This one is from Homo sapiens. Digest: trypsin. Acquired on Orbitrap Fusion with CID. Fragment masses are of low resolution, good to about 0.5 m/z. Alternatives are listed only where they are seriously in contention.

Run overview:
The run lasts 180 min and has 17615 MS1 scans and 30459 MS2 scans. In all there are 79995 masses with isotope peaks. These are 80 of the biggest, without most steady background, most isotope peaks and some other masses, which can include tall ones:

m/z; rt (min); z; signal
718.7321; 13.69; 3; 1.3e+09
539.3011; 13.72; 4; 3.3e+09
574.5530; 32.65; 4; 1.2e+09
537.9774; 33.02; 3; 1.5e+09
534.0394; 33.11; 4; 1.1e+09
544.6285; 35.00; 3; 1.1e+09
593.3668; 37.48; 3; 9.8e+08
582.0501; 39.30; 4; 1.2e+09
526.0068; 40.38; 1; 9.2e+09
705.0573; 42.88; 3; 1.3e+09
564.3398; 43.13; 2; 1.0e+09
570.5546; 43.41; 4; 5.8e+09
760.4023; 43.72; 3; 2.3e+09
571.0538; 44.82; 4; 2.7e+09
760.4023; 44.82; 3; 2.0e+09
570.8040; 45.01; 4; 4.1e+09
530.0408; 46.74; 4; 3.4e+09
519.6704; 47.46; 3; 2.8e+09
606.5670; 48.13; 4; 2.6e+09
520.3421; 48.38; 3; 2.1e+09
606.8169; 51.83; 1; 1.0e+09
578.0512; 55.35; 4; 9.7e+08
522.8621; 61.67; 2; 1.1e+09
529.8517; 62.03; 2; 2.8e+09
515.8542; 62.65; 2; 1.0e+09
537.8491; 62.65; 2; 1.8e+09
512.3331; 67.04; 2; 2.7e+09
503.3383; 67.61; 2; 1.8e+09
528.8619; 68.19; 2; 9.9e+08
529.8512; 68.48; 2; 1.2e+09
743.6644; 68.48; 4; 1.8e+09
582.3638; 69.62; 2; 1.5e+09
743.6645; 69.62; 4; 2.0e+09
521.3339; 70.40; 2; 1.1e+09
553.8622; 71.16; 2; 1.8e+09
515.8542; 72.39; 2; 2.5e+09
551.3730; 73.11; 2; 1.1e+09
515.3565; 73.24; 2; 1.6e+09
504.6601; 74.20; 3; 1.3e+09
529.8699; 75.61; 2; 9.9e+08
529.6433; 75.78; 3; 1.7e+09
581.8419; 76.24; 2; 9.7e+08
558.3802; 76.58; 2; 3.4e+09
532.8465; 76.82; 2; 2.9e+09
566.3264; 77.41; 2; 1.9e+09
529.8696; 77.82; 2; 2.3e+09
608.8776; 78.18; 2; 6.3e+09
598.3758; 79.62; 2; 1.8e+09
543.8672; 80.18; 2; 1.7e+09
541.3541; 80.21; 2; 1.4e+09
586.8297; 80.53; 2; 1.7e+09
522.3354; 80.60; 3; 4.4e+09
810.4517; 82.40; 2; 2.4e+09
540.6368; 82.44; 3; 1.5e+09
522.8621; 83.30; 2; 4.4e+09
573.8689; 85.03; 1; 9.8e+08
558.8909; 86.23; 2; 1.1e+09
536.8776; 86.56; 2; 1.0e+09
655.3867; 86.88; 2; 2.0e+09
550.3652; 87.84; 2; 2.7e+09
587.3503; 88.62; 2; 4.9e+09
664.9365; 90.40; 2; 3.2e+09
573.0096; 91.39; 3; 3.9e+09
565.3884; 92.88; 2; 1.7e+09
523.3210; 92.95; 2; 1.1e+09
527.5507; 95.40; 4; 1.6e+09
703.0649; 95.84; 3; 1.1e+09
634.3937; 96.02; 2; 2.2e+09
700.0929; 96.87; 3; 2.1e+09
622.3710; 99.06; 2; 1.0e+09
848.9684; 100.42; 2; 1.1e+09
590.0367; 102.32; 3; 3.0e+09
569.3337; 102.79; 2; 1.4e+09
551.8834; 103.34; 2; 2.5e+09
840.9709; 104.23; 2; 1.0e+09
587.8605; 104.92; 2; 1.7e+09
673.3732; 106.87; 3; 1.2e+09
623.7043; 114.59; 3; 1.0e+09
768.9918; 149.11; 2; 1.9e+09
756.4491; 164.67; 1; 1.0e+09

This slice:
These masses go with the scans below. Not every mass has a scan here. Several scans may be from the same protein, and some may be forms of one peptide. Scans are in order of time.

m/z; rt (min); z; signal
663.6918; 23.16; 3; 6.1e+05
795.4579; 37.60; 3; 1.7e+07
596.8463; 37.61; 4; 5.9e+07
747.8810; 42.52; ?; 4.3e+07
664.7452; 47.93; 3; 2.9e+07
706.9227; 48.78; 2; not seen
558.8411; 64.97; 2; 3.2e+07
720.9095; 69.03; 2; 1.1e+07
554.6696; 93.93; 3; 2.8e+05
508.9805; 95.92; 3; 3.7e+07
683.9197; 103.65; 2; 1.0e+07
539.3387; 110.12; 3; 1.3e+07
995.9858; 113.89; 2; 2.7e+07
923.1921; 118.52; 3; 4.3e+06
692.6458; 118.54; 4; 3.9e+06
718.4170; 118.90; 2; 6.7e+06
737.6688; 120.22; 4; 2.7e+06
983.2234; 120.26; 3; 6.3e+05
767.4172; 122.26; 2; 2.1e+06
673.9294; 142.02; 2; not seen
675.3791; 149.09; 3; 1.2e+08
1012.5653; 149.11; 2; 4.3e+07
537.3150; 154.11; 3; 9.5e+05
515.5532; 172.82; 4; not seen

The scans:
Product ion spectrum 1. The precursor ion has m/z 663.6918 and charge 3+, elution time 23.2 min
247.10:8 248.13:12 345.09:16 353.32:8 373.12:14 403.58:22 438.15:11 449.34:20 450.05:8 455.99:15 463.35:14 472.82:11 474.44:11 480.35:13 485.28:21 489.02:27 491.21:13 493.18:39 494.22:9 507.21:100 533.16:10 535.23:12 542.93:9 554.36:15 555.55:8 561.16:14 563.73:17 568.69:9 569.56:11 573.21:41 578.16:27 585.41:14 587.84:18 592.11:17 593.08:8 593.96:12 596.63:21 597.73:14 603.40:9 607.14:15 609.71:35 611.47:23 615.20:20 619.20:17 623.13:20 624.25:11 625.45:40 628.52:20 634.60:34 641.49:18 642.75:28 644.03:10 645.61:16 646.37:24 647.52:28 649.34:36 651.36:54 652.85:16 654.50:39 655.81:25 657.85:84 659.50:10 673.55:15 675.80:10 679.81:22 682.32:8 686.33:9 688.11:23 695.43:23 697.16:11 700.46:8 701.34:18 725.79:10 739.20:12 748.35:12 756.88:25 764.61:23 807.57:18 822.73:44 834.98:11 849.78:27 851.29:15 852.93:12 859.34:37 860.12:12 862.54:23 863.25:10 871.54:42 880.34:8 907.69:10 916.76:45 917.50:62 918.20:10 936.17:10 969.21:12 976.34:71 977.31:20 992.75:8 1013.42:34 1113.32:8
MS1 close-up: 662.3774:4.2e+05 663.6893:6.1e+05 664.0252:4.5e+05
Rank 1: unknown

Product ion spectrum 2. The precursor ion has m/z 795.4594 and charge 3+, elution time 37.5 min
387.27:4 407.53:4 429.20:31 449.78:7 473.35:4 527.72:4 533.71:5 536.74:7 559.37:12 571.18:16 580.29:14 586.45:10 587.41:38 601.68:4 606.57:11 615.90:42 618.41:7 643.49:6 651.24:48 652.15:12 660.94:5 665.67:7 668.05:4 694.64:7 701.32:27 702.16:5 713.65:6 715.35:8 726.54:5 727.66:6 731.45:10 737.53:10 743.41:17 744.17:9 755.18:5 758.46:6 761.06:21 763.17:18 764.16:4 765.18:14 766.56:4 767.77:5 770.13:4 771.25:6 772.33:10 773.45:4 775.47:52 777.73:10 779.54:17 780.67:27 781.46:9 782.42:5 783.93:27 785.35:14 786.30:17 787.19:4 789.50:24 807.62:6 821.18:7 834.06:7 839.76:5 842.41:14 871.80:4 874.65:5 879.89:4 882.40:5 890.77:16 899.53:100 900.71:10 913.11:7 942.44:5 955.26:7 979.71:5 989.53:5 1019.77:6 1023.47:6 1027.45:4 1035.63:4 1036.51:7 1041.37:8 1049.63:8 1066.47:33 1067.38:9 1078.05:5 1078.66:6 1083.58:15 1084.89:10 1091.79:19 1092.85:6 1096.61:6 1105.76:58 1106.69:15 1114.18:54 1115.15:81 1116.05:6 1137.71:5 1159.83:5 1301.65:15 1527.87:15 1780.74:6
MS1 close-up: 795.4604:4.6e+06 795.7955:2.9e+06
Rank 1: (+229.16)-K(+229.16)PLTSSSAAPQ(+0.98)RPISTQR
Conf.: high, 95%
Assignments: y7^2+ 429.20, b4^2+ 449.78, a1 559.37, b7^2+ 580.29, b1 587.41, b8^2+ 615.90, b9^2+ 651.24, y6 701.32, y6 isotope 702.16, b17^3+ 737.53, b3-18 779.54, y15-18^2+ 785.35, p-18^3+ 789.50, y17^2+ 899.53, y9 1083.58, b17^2+ 1105.76, b7 1159.83, b9 1301.65, b11 1527.87

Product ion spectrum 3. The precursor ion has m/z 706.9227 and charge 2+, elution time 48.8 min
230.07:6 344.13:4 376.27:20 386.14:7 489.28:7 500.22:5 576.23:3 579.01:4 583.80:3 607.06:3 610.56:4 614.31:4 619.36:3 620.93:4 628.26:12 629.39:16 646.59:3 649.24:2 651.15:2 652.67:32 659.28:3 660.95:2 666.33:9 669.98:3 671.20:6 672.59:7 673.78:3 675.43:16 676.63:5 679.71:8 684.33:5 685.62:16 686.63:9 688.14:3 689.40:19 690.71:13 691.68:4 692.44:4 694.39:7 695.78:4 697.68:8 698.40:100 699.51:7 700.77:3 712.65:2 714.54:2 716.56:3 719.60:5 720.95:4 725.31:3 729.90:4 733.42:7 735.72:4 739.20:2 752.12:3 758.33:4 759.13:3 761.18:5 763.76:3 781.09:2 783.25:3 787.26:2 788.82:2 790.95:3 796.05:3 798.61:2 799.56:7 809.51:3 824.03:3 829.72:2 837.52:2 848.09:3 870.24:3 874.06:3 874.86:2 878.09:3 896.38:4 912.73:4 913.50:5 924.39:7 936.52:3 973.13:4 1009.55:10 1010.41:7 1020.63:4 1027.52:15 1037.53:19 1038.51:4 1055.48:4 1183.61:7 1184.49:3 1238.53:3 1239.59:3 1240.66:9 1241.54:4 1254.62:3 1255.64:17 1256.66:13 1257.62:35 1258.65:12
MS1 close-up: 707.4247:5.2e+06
Rank 1: (+229.16)-RNNFYIK(+229.16)
Conf.: very high, 98%
Assignments: y1 376.27, b1 386.14, y2 489.28, b2 500.22, b3 614.31, p-18^2+ 697.68, a4 733.42, y5 913.50, b5 924.39, a6 or y6-18 1009.55, y6 1027.52, b6 1037.53, b6 isotope 1038.51

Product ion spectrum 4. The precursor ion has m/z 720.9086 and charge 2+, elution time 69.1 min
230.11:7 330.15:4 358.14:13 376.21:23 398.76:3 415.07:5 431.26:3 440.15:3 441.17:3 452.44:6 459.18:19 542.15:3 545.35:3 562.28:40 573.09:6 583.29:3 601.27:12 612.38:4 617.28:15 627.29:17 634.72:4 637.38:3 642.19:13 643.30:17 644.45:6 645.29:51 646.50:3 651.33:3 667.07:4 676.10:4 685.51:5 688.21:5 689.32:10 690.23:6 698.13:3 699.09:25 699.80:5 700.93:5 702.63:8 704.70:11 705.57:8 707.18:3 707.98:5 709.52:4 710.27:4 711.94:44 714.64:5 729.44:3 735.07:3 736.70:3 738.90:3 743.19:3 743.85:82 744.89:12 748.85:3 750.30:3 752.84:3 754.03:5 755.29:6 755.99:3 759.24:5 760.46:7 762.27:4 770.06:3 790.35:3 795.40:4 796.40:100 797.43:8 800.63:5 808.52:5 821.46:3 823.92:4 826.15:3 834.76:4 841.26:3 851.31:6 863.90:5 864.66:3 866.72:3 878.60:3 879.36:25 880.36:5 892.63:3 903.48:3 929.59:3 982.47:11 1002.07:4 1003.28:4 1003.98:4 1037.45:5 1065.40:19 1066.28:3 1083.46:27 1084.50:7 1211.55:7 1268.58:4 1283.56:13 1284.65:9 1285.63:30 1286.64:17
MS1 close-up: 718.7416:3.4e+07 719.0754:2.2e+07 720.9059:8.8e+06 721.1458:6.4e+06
Rank 1: (+229.16)-QTWPHWK(+229.16)
Conf.: very high, 98%
Assignments: a1 330.15, b1 358.14, y1 376.21, a2 431.26, b2-18 441.17, b2 459.18, y2 562.28, a3 617.28, b3-18 627.29, b3 645.29, p-18^2+ 711.94, y4 796.40, y4 isotope 797.43, b5 879.36, b5 isotope 880.36, y5 982.47, a6 1037.45, b6 1065.40, b6 isotope 1066.28, y6 1083.46, y6 isotope 1084.50

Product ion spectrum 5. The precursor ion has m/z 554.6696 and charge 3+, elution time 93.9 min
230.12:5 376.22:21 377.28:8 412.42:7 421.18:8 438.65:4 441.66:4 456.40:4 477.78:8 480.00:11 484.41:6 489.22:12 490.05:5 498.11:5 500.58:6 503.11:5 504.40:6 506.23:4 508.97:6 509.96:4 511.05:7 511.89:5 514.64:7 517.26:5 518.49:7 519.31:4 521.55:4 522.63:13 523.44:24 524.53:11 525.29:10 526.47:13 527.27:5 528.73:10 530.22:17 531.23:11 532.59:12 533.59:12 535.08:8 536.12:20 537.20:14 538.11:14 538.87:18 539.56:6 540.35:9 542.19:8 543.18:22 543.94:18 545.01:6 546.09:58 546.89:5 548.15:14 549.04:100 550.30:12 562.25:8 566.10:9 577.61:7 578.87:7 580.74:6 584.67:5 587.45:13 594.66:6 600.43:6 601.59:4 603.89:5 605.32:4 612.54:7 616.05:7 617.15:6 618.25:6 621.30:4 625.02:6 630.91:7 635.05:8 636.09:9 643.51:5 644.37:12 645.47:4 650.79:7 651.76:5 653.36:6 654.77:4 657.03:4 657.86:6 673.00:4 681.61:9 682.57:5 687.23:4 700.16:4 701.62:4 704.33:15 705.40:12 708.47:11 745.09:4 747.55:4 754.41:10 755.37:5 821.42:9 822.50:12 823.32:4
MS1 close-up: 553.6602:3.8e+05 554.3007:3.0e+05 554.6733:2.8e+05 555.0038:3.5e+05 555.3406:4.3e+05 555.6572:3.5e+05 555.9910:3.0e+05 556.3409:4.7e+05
Rank 1: (+229.16)-LTTYLHSQLK(+229.16)
Conf.: moderate, 65%
Assignments: y1 376.22, y6^2+ 477.78, b6^2+ 480.00, y2 489.22, y2 isotope 490.05, b7^2+ 523.44, b8^2+ 587.45, y4 704.33, b4 708.47, b5 821.42

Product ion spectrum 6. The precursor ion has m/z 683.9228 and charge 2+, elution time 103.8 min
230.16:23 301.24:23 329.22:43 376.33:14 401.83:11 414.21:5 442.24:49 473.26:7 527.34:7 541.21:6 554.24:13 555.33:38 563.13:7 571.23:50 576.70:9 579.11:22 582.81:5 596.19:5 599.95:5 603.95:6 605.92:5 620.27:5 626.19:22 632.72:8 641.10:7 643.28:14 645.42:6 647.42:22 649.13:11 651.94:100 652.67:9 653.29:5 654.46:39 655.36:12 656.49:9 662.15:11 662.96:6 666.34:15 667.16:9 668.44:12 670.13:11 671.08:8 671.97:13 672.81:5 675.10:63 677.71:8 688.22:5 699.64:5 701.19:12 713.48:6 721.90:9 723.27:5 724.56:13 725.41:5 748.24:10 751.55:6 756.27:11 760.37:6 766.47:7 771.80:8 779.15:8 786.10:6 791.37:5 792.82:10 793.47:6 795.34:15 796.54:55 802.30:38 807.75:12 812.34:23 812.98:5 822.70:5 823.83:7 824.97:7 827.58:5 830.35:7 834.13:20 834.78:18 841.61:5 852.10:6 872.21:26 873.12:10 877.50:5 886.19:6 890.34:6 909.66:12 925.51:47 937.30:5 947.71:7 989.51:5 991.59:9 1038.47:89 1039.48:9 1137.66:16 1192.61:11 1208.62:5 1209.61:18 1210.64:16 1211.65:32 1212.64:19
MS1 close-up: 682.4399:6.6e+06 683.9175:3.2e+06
Rank 1: (+229.16)-VIIQLPANGGR
Conf.: high, 95%
Assignments: a1 301.24, b1 329.22, a2 414.21, b2 442.24, a3 527.34, y6-17 554.24, b3 555.33, y6 571.23, b4-17 666.34, p-18^2+ 675.10, y8-17 795.34, b5 796.54, y8 812.34, y9 925.51, y10 1038.47, y10 isotope 1039.48, b10 1192.61

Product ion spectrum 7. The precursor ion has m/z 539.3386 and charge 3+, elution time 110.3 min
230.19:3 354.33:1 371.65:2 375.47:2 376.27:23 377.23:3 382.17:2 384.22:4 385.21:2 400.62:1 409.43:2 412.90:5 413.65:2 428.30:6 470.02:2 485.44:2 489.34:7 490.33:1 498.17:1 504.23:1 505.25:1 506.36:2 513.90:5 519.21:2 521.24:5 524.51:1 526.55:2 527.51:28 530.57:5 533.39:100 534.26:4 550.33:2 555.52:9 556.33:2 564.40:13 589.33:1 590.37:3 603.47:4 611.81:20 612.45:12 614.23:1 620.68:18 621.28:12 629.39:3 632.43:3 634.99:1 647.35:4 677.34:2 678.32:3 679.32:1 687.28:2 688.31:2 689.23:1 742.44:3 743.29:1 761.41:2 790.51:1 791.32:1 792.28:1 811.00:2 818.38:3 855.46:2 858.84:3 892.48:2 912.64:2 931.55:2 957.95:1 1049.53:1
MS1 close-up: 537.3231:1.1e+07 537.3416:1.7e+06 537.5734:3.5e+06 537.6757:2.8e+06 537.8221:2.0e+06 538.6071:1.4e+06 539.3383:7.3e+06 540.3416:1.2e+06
Rank 1: (+229.16)-QSALLINGTLK(+229.16)
Conf.: high, 90%
Assignments: y1 376.27, y1 isotope 377.23, y2 489.34, y2 isotope 490.33, b8^2+ 513.90, p-18^3+ 533.39, b9-18^2+ 555.52, b9^2+ 564.40, y3 590.37, b10-18^2+ 611.81, b10^2+ or y10-18^2+ 620.68, y4 647.35, b5 742.44, b5 isotope 743.29, y5 761.41, b6 855.46

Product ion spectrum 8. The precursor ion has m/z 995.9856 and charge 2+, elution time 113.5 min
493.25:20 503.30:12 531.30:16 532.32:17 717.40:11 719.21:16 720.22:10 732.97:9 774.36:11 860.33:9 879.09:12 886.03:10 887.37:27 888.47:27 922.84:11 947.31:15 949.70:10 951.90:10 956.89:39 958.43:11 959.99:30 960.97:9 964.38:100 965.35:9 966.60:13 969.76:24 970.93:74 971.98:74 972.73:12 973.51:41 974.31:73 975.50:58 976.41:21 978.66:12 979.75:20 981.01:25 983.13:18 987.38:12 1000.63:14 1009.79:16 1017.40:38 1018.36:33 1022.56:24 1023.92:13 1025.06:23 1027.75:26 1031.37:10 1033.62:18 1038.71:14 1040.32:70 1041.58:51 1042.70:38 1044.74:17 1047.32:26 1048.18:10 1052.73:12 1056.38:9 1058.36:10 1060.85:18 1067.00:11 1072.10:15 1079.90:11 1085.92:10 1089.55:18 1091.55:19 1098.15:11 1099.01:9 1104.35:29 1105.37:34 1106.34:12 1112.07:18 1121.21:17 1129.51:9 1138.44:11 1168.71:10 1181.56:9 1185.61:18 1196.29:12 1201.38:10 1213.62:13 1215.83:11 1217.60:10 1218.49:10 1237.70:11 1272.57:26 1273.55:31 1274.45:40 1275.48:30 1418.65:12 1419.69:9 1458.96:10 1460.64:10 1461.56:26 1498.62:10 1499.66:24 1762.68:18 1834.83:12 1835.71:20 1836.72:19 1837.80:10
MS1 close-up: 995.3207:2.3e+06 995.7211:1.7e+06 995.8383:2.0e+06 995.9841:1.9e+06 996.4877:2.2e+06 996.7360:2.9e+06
Rank 1: unknown

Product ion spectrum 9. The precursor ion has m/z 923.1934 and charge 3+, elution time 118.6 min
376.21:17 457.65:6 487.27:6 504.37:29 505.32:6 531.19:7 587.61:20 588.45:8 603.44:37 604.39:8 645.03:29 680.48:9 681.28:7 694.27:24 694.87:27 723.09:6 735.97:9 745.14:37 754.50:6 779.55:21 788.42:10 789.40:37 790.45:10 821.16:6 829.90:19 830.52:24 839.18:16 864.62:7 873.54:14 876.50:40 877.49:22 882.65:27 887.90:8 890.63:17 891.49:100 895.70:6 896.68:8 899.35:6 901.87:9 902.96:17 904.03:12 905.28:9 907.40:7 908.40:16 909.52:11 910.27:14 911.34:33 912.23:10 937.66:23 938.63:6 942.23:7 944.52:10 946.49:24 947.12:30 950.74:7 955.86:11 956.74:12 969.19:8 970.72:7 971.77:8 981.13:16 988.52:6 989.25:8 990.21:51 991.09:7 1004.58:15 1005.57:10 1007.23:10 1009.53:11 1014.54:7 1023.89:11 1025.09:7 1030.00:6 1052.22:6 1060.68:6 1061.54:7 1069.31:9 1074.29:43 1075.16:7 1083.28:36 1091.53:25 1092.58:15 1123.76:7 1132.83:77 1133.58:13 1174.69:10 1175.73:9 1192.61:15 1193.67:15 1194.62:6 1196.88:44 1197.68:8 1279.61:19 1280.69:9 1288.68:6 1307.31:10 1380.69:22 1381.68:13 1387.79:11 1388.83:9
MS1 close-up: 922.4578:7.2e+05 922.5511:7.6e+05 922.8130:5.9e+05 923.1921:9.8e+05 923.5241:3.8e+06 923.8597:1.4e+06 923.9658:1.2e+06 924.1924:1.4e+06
Rank 1: (+229.16)-K(+229.16)PTEFIGGVTSTSQSWVQK(+229.16)
Conf.: very high, 99%
Assignments: y1 376.21, y2-17 487.27, y2 504.37, y2 isotope 505.32, y3 603.44, y3 isotope 604.39, b8^2+ 645.03, b9^2+ 694.87, b10-18^2+ 735.97, b10^2+ 745.14, b11-18^2+ 779.55, b11^2+ or y13-18^2+ 788.42, y4 789.40, y4 isotope 790.45, b12^2+ 839.18, b13-18^2+ 873.54, y5 876.50, y5 isotope 877.49, b13^2+ 882.65, b14-18^2+ 937.66, b14^2+ 946.49, b15-18^2+ 981.13, b15^2+ 990.21, y6 1004.58, y6 isotope 1005.57, b5 1061.54, b16-18^2+ 1074.29, b16^2+ 1083.28, y7 or y18^2+ 1091.53, b17^2+ 1132.83, b6 1174.69, b6 isotope 1175.73, y8 1192.61, b18^2+ 1196.88, y9 1279.61, y9 isotope 1280.69, b8 1288.68, y10 1380.69, y10 isotope 1381.68, b9 1387.79, b9 isotope 1388.83

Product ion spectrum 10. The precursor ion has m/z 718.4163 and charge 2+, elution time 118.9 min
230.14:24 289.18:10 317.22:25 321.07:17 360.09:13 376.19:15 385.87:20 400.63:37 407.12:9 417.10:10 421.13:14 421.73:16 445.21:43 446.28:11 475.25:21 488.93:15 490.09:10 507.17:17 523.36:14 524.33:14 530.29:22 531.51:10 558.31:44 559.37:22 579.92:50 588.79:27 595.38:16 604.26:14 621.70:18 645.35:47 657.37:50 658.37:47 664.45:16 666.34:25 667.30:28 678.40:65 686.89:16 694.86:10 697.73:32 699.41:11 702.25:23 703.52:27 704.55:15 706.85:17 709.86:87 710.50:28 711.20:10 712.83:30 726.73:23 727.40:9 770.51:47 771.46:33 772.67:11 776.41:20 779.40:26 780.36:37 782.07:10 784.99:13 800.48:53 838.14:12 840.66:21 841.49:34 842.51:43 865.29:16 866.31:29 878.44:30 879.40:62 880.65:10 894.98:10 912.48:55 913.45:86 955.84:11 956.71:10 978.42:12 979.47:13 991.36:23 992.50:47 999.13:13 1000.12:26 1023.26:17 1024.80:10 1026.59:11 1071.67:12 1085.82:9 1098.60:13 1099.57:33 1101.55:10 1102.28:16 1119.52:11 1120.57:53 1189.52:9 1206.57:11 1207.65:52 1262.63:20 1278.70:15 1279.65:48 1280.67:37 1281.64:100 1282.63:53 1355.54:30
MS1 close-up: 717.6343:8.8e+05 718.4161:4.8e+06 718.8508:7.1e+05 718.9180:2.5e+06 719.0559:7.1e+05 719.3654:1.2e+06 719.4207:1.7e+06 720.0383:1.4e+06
Rank 1: (+229.16)-SQIVIAAWYR
Conf.: very high, 99%
Assignments: a1 289.18, b1 317.22, y2-17 321.07, b2 445.21, b2 isotope 446.28, y3-17 507.17, y3 524.33, a3 530.29, b3 558.31, b3 isotope 559.37, y4 595.38, b4 657.37, y5 666.34, b5 770.51, y6 779.40, b6 841.49, y7 878.44, b7 912.48, b8 1098.60, y9 1119.52

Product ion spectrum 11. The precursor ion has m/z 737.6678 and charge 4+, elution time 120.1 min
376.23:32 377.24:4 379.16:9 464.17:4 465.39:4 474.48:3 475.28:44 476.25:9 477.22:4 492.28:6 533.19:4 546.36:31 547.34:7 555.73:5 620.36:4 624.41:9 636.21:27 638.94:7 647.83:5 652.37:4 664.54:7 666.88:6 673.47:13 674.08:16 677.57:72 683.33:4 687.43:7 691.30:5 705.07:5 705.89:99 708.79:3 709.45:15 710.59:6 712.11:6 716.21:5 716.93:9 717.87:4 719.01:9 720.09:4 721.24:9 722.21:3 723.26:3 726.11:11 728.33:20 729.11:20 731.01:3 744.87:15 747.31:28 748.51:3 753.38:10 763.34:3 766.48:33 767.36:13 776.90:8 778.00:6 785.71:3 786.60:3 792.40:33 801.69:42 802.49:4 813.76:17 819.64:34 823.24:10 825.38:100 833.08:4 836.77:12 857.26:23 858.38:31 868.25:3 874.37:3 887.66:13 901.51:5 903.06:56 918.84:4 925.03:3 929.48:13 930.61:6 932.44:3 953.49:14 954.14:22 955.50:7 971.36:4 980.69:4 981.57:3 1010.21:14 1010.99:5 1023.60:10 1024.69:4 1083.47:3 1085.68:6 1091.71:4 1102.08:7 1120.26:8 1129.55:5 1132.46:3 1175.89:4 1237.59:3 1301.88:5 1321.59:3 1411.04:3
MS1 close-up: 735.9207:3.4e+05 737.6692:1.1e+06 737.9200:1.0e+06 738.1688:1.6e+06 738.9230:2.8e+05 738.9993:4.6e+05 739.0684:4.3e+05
Rank 1: LQHIQAPLSWELVRPHIYGYAVK(+229.16)
Conf.: very high, 99%
Assignments: y1 376.23, y1 isotope 377.24, b3 379.16, y2 475.28, y2 isotope 476.25, b4 492.28, y3 546.36, y3 isotope 547.34, b5 620.36, b16^3+ 636.21, b11^2+ 652.37, b17^3+ 674.08, y4 709.45, y4 isotope 710.59, y10^2+ 716.93, b18^3+ 728.33, b19^3+ or y17-18^3+ 747.31, y17^3+ 753.38, y5 766.48, y5 isotope 767.36, b20^3+ 801.69, y19^3+ 819.64, y12^2+ 823.24, b21^3+ 825.38, b14^2+ 836.77, y20^3+ 857.26, b22^3+ 858.38, y13^2+ 887.66, b8 901.51, y21^3+ 903.06, y6 929.48, y6 isotope 930.61, b16^2+ 953.49, y14^2+ 980.69, b17^2+ 1010.21, b18^2+ 1091.71

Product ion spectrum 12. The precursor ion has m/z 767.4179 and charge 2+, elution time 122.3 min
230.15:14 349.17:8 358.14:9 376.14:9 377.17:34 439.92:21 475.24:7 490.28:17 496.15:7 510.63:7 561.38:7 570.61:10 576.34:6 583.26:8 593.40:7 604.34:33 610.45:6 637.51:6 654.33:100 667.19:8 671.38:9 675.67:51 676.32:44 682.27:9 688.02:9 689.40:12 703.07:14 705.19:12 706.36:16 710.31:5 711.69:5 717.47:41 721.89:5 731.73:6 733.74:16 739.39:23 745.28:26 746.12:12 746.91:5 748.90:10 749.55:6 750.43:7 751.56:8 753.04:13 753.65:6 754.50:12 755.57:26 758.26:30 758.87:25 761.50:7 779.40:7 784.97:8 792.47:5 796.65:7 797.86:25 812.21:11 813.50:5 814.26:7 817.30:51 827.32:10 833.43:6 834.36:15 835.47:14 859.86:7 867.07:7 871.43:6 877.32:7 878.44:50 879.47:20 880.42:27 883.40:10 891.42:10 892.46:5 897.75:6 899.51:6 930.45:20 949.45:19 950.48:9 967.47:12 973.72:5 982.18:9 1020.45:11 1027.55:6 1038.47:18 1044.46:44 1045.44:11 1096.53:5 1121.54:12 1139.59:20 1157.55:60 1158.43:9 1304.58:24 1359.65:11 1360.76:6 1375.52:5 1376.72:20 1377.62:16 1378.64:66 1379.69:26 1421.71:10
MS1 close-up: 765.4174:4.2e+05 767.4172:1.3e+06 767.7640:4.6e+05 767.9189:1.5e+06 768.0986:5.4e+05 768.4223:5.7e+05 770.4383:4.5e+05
Rank 1: (+229.16)-FLNIYSATYGR
Conf.: very high, 99%
Assignments: a1 349.17, b1 377.17, b2 490.28, y4 496.15, a3 576.34, b3 604.34, y6 654.33, a4 689.40, b4 717.47, p-18^2+ 758.26, y7 817.30, b5 880.42, y8 930.45, b6-18 949.45, b6 967.47, b7-18 1020.45, b7 1038.47, y9 1044.46, y9 isotope 1045.44, b8-18 1121.54, b8 1139.59, y10 1157.55, y10 isotope 1158.43, b10 1359.65, b10 isotope 1360.76

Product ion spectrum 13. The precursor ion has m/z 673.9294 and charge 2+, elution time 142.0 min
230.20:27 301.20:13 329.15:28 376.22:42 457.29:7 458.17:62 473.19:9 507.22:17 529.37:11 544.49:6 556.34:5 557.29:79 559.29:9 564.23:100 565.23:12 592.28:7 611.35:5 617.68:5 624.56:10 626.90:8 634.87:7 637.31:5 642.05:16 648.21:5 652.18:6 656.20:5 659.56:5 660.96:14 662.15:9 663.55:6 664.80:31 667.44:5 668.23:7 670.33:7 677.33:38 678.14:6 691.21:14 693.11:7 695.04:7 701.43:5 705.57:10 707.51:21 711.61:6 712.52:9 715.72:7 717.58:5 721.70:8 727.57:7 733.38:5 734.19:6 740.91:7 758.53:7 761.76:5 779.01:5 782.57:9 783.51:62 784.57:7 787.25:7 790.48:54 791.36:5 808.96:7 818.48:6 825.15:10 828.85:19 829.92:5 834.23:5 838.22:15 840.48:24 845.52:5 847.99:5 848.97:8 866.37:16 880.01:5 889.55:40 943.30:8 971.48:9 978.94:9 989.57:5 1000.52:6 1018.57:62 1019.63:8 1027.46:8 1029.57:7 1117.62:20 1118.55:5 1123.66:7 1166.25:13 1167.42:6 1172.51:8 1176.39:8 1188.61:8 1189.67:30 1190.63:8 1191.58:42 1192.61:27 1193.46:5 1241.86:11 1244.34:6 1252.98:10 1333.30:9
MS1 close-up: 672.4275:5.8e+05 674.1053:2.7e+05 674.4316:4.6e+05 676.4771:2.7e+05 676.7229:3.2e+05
Rank 1: (+229.16)-VEVLLGMK(+229.16)
Conf.: very high, 99%
Assignments: a1 301.20, b1 329.15, y1 376.22, b2 458.17, y2 507.22, a3 529.37, b3 557.29, y3 564.23, y3 isotope 565.23, p-18^2+ 664.80, b4 670.33, y4 677.33, y4 isotope 678.14, b5 783.51, b5 isotope 784.57, y5 790.48, y5 isotope 791.36, b6 840.48, y6 889.55, b7 971.48, y7-18 1000.52, y7 1018.57, y7 isotope 1019.63

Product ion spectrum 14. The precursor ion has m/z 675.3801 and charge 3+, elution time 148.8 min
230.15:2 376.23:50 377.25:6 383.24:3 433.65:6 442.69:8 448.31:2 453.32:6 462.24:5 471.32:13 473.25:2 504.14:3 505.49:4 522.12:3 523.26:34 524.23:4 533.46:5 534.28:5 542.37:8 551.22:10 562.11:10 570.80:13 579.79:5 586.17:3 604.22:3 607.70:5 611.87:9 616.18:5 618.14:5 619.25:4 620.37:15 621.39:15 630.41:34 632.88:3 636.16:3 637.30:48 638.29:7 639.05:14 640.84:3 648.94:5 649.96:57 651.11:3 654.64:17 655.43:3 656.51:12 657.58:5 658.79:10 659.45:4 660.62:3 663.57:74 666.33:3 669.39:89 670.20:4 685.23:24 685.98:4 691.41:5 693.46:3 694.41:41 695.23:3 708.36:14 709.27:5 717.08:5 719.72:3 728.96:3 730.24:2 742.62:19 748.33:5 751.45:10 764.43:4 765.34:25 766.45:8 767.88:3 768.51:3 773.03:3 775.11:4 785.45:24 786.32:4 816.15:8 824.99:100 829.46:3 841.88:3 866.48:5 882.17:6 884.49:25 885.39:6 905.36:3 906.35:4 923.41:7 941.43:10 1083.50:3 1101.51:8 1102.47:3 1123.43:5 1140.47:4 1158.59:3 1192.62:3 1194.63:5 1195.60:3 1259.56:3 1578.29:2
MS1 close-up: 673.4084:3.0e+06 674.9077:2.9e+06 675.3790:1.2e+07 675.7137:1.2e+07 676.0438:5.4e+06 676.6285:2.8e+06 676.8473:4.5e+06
Rank 1: (+229.16)-LSLLEVGC(+57.02)GTGANFK(+229.16)
Conf.: very high, 99%
Assignments: y1 376.23, y1 isotope 377.25, b6^2+ 442.69, b7^2+ 471.32, y2 523.26, y2 isotope 524.23, b8^2+ 551.22, y9^2+ or b9-18^2+ 570.80, b9^2+ 579.79, y10^2+ 620.37, b10-18^2+ 621.39, b10^2+ 630.41, y3 637.30, b11-18^2+ 649.96, b4 656.51, b4 isotope 657.58, b11^2+ 658.79, p-18^3+ 669.39, y11^2+ or b12-18^2+ 685.23, b12^2+ 694.41, y4 708.36, y4 isotope 709.27, b13-18^2+ 742.62, y5-17 748.33, b13^2+ 751.45, y5 765.34, y5 isotope 766.45, b5 785.45, b5 isotope 786.32, b14-18^2+ 816.15, b14^2+ 824.99, b6 884.49, b6 isotope 885.39, y7 923.41, b7 941.43, b8 1101.51, b8 isotope 1102.47, y9-17 1123.43, y9 1140.47, b9 1158.59, b10 1259.56

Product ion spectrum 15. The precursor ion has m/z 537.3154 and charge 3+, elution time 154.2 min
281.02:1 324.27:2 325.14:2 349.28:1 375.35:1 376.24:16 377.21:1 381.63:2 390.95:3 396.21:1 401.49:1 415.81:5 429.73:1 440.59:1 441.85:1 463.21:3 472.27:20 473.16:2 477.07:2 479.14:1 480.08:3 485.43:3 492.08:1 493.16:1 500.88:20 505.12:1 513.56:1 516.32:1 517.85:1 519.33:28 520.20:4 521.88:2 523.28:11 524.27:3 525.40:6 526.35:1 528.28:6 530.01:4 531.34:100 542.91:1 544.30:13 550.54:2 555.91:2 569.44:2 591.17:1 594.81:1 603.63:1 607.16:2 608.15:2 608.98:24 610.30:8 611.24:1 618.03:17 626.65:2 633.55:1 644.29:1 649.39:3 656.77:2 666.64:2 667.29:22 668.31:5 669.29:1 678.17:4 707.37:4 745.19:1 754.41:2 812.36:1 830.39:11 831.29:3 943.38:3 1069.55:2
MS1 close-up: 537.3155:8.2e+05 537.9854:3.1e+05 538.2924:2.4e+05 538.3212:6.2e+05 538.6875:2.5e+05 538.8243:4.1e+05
Rank 1: (+229.16)-IAETWLGSFK(+229.16)
Conf.: high, 95%
Assignments: y1 376.24, y1 isotope 377.21, y5^2+ 390.95, b5^2+ 415.81, b6-18^2+ 463.21, b6^2+ 472.27, b7^2+ 500.88, y2 523.28, y2 isotope 524.27, p-18^3+ 531.34, b8^2+ 544.30, b9-18^2+ 608.98, y3 610.30, y3 isotope 611.24, b9^2+ 618.03, y4-18 649.39, y4 667.29, y4 isotope 668.31, b5 830.39, b5 isotope 831.29, b6 943.38

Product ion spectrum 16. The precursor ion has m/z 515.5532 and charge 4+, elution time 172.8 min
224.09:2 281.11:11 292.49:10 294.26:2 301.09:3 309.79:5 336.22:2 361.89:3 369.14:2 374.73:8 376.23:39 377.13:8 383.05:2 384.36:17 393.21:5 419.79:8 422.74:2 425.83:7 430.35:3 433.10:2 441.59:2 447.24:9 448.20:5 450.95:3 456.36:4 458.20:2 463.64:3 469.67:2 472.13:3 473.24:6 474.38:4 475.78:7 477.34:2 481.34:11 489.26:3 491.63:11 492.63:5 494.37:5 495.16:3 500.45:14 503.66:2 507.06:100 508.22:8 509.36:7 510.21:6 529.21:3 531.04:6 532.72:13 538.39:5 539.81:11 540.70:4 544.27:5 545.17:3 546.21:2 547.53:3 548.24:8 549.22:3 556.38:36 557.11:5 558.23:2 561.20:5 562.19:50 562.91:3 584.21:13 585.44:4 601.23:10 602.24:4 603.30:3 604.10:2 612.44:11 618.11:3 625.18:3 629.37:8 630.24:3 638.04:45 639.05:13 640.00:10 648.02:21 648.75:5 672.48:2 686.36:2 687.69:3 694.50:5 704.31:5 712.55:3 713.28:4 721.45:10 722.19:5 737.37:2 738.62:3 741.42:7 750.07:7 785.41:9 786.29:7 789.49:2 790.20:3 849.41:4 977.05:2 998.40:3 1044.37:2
Rank 1: (+229.16)-LLQSNPVLEAFGNAK(+229.16)
Conf.: very high, 99%
Assignments: y3^2+ 281.11, y1 376.23, y1 isotope 377.13, y2 447.24, b2 456.36, b7^2+ 491.63, y8^2+ 539.81, a3 556.38, y3 561.20, b3 584.21, y4-17 601.23, y4-17 isotope 602.24, b9^2+ 612.44, y10^2+ 638.04, b10^2+ 648.02, b11^2+ 721.45, b5 785.41

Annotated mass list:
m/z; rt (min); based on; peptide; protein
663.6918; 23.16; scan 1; no label; -
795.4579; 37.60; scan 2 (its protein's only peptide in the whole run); (+229.16)-K(+229.16)PLTSSSAAPQ(+0.98)RPISTQR; MAPRE1 (rests on one peptide)
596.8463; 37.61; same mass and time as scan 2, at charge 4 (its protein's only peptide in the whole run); (+229.16)-K(+229.16)PLTSSSAAPQ(+0.98)RPISTQR; MAPRE1 (rests on one peptide)
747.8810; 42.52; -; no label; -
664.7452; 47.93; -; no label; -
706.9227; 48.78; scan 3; (+229.16)-RNNFYIK(+229.16); EPB41L3
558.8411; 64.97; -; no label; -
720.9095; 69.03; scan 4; (+229.16)-QTWPHWK(+229.16); MYO1B
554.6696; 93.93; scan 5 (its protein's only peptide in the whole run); (+229.16)-LTTYLHSQLK(+229.16) (uncertain); WWC2, if the peptide is right (rests on one peptide)
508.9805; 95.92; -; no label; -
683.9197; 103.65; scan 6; (+229.16)-VIIQLPANGGR; THSD7A
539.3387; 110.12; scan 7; (+229.16)-QSALLINGTLK(+229.16); SMARCA2
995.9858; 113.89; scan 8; no label; -
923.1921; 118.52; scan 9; (+229.16)-K(+229.16)PTEFIGGVTSTSQSWVQK(+229.16); EPB41L3
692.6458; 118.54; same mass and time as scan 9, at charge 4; (+229.16)-K(+229.16)PTEFIGGVTSTSQSWVQK(+229.16); EPB41L3
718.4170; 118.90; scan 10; (+229.16)-SQIVIAAWYR; MYO1B
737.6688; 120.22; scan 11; LQHIQAPLSWELVRPHIYGYAVK(+229.16); TMT1A
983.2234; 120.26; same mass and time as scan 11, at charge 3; LQHIQAPLSWELVRPHIYGYAVK(+229.16); TMT1A
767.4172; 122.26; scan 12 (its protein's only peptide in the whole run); (+229.16)-FLNIYSATYGR; EVA1C (rests on one peptide)
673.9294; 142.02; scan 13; (+229.16)-VEVLLGMK(+229.16); THSD7A
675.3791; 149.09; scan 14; (+229.16)-LSLLEVGC(+57.02)GTGANFK(+229.16); TMT1A
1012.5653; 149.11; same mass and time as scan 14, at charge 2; (+229.16)-LSLLEVGC(+57.02)GTGANFK(+229.16); TMT1A
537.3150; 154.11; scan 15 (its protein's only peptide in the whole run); (+229.16)-IAETWLGSFK(+229.16); GALNT15 (rests on one peptide)
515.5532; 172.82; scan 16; (+229.16)-LLQSNPVLEAFGNAK(+229.16); MYO1B (or a close relative)

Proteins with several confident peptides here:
- Scans 3 and 9: 2 peptides of Band 4.1-like protein 3 (EPB41L3, Q9Y2J2). These scans cover residues 344-350 and 807-825 of its 1087 residues.
- Scans 4, 10 and 16: 3 peptides of Unconventional myosin-Ib (MYO1B, O43795). These scans cover residues 142-156, 651-657 and 730-739 of its 1136 residues. 1 of the peptides could also come from a close relative.
- Scans 6 and 13: 2 peptides of Thrombospondin type-1 domain-containing protein 7A (THSD7A, Q9UPZ6). These scans cover residues 802-812 and 979-986 of its 1657 residues.
- Scans 11 and 14: 2 peptides of Thiol S-methyltransferase TMT1A (TMT1A, Q9H8H3). These scans cover residues 72-86 and 222-244 of its 244 residues.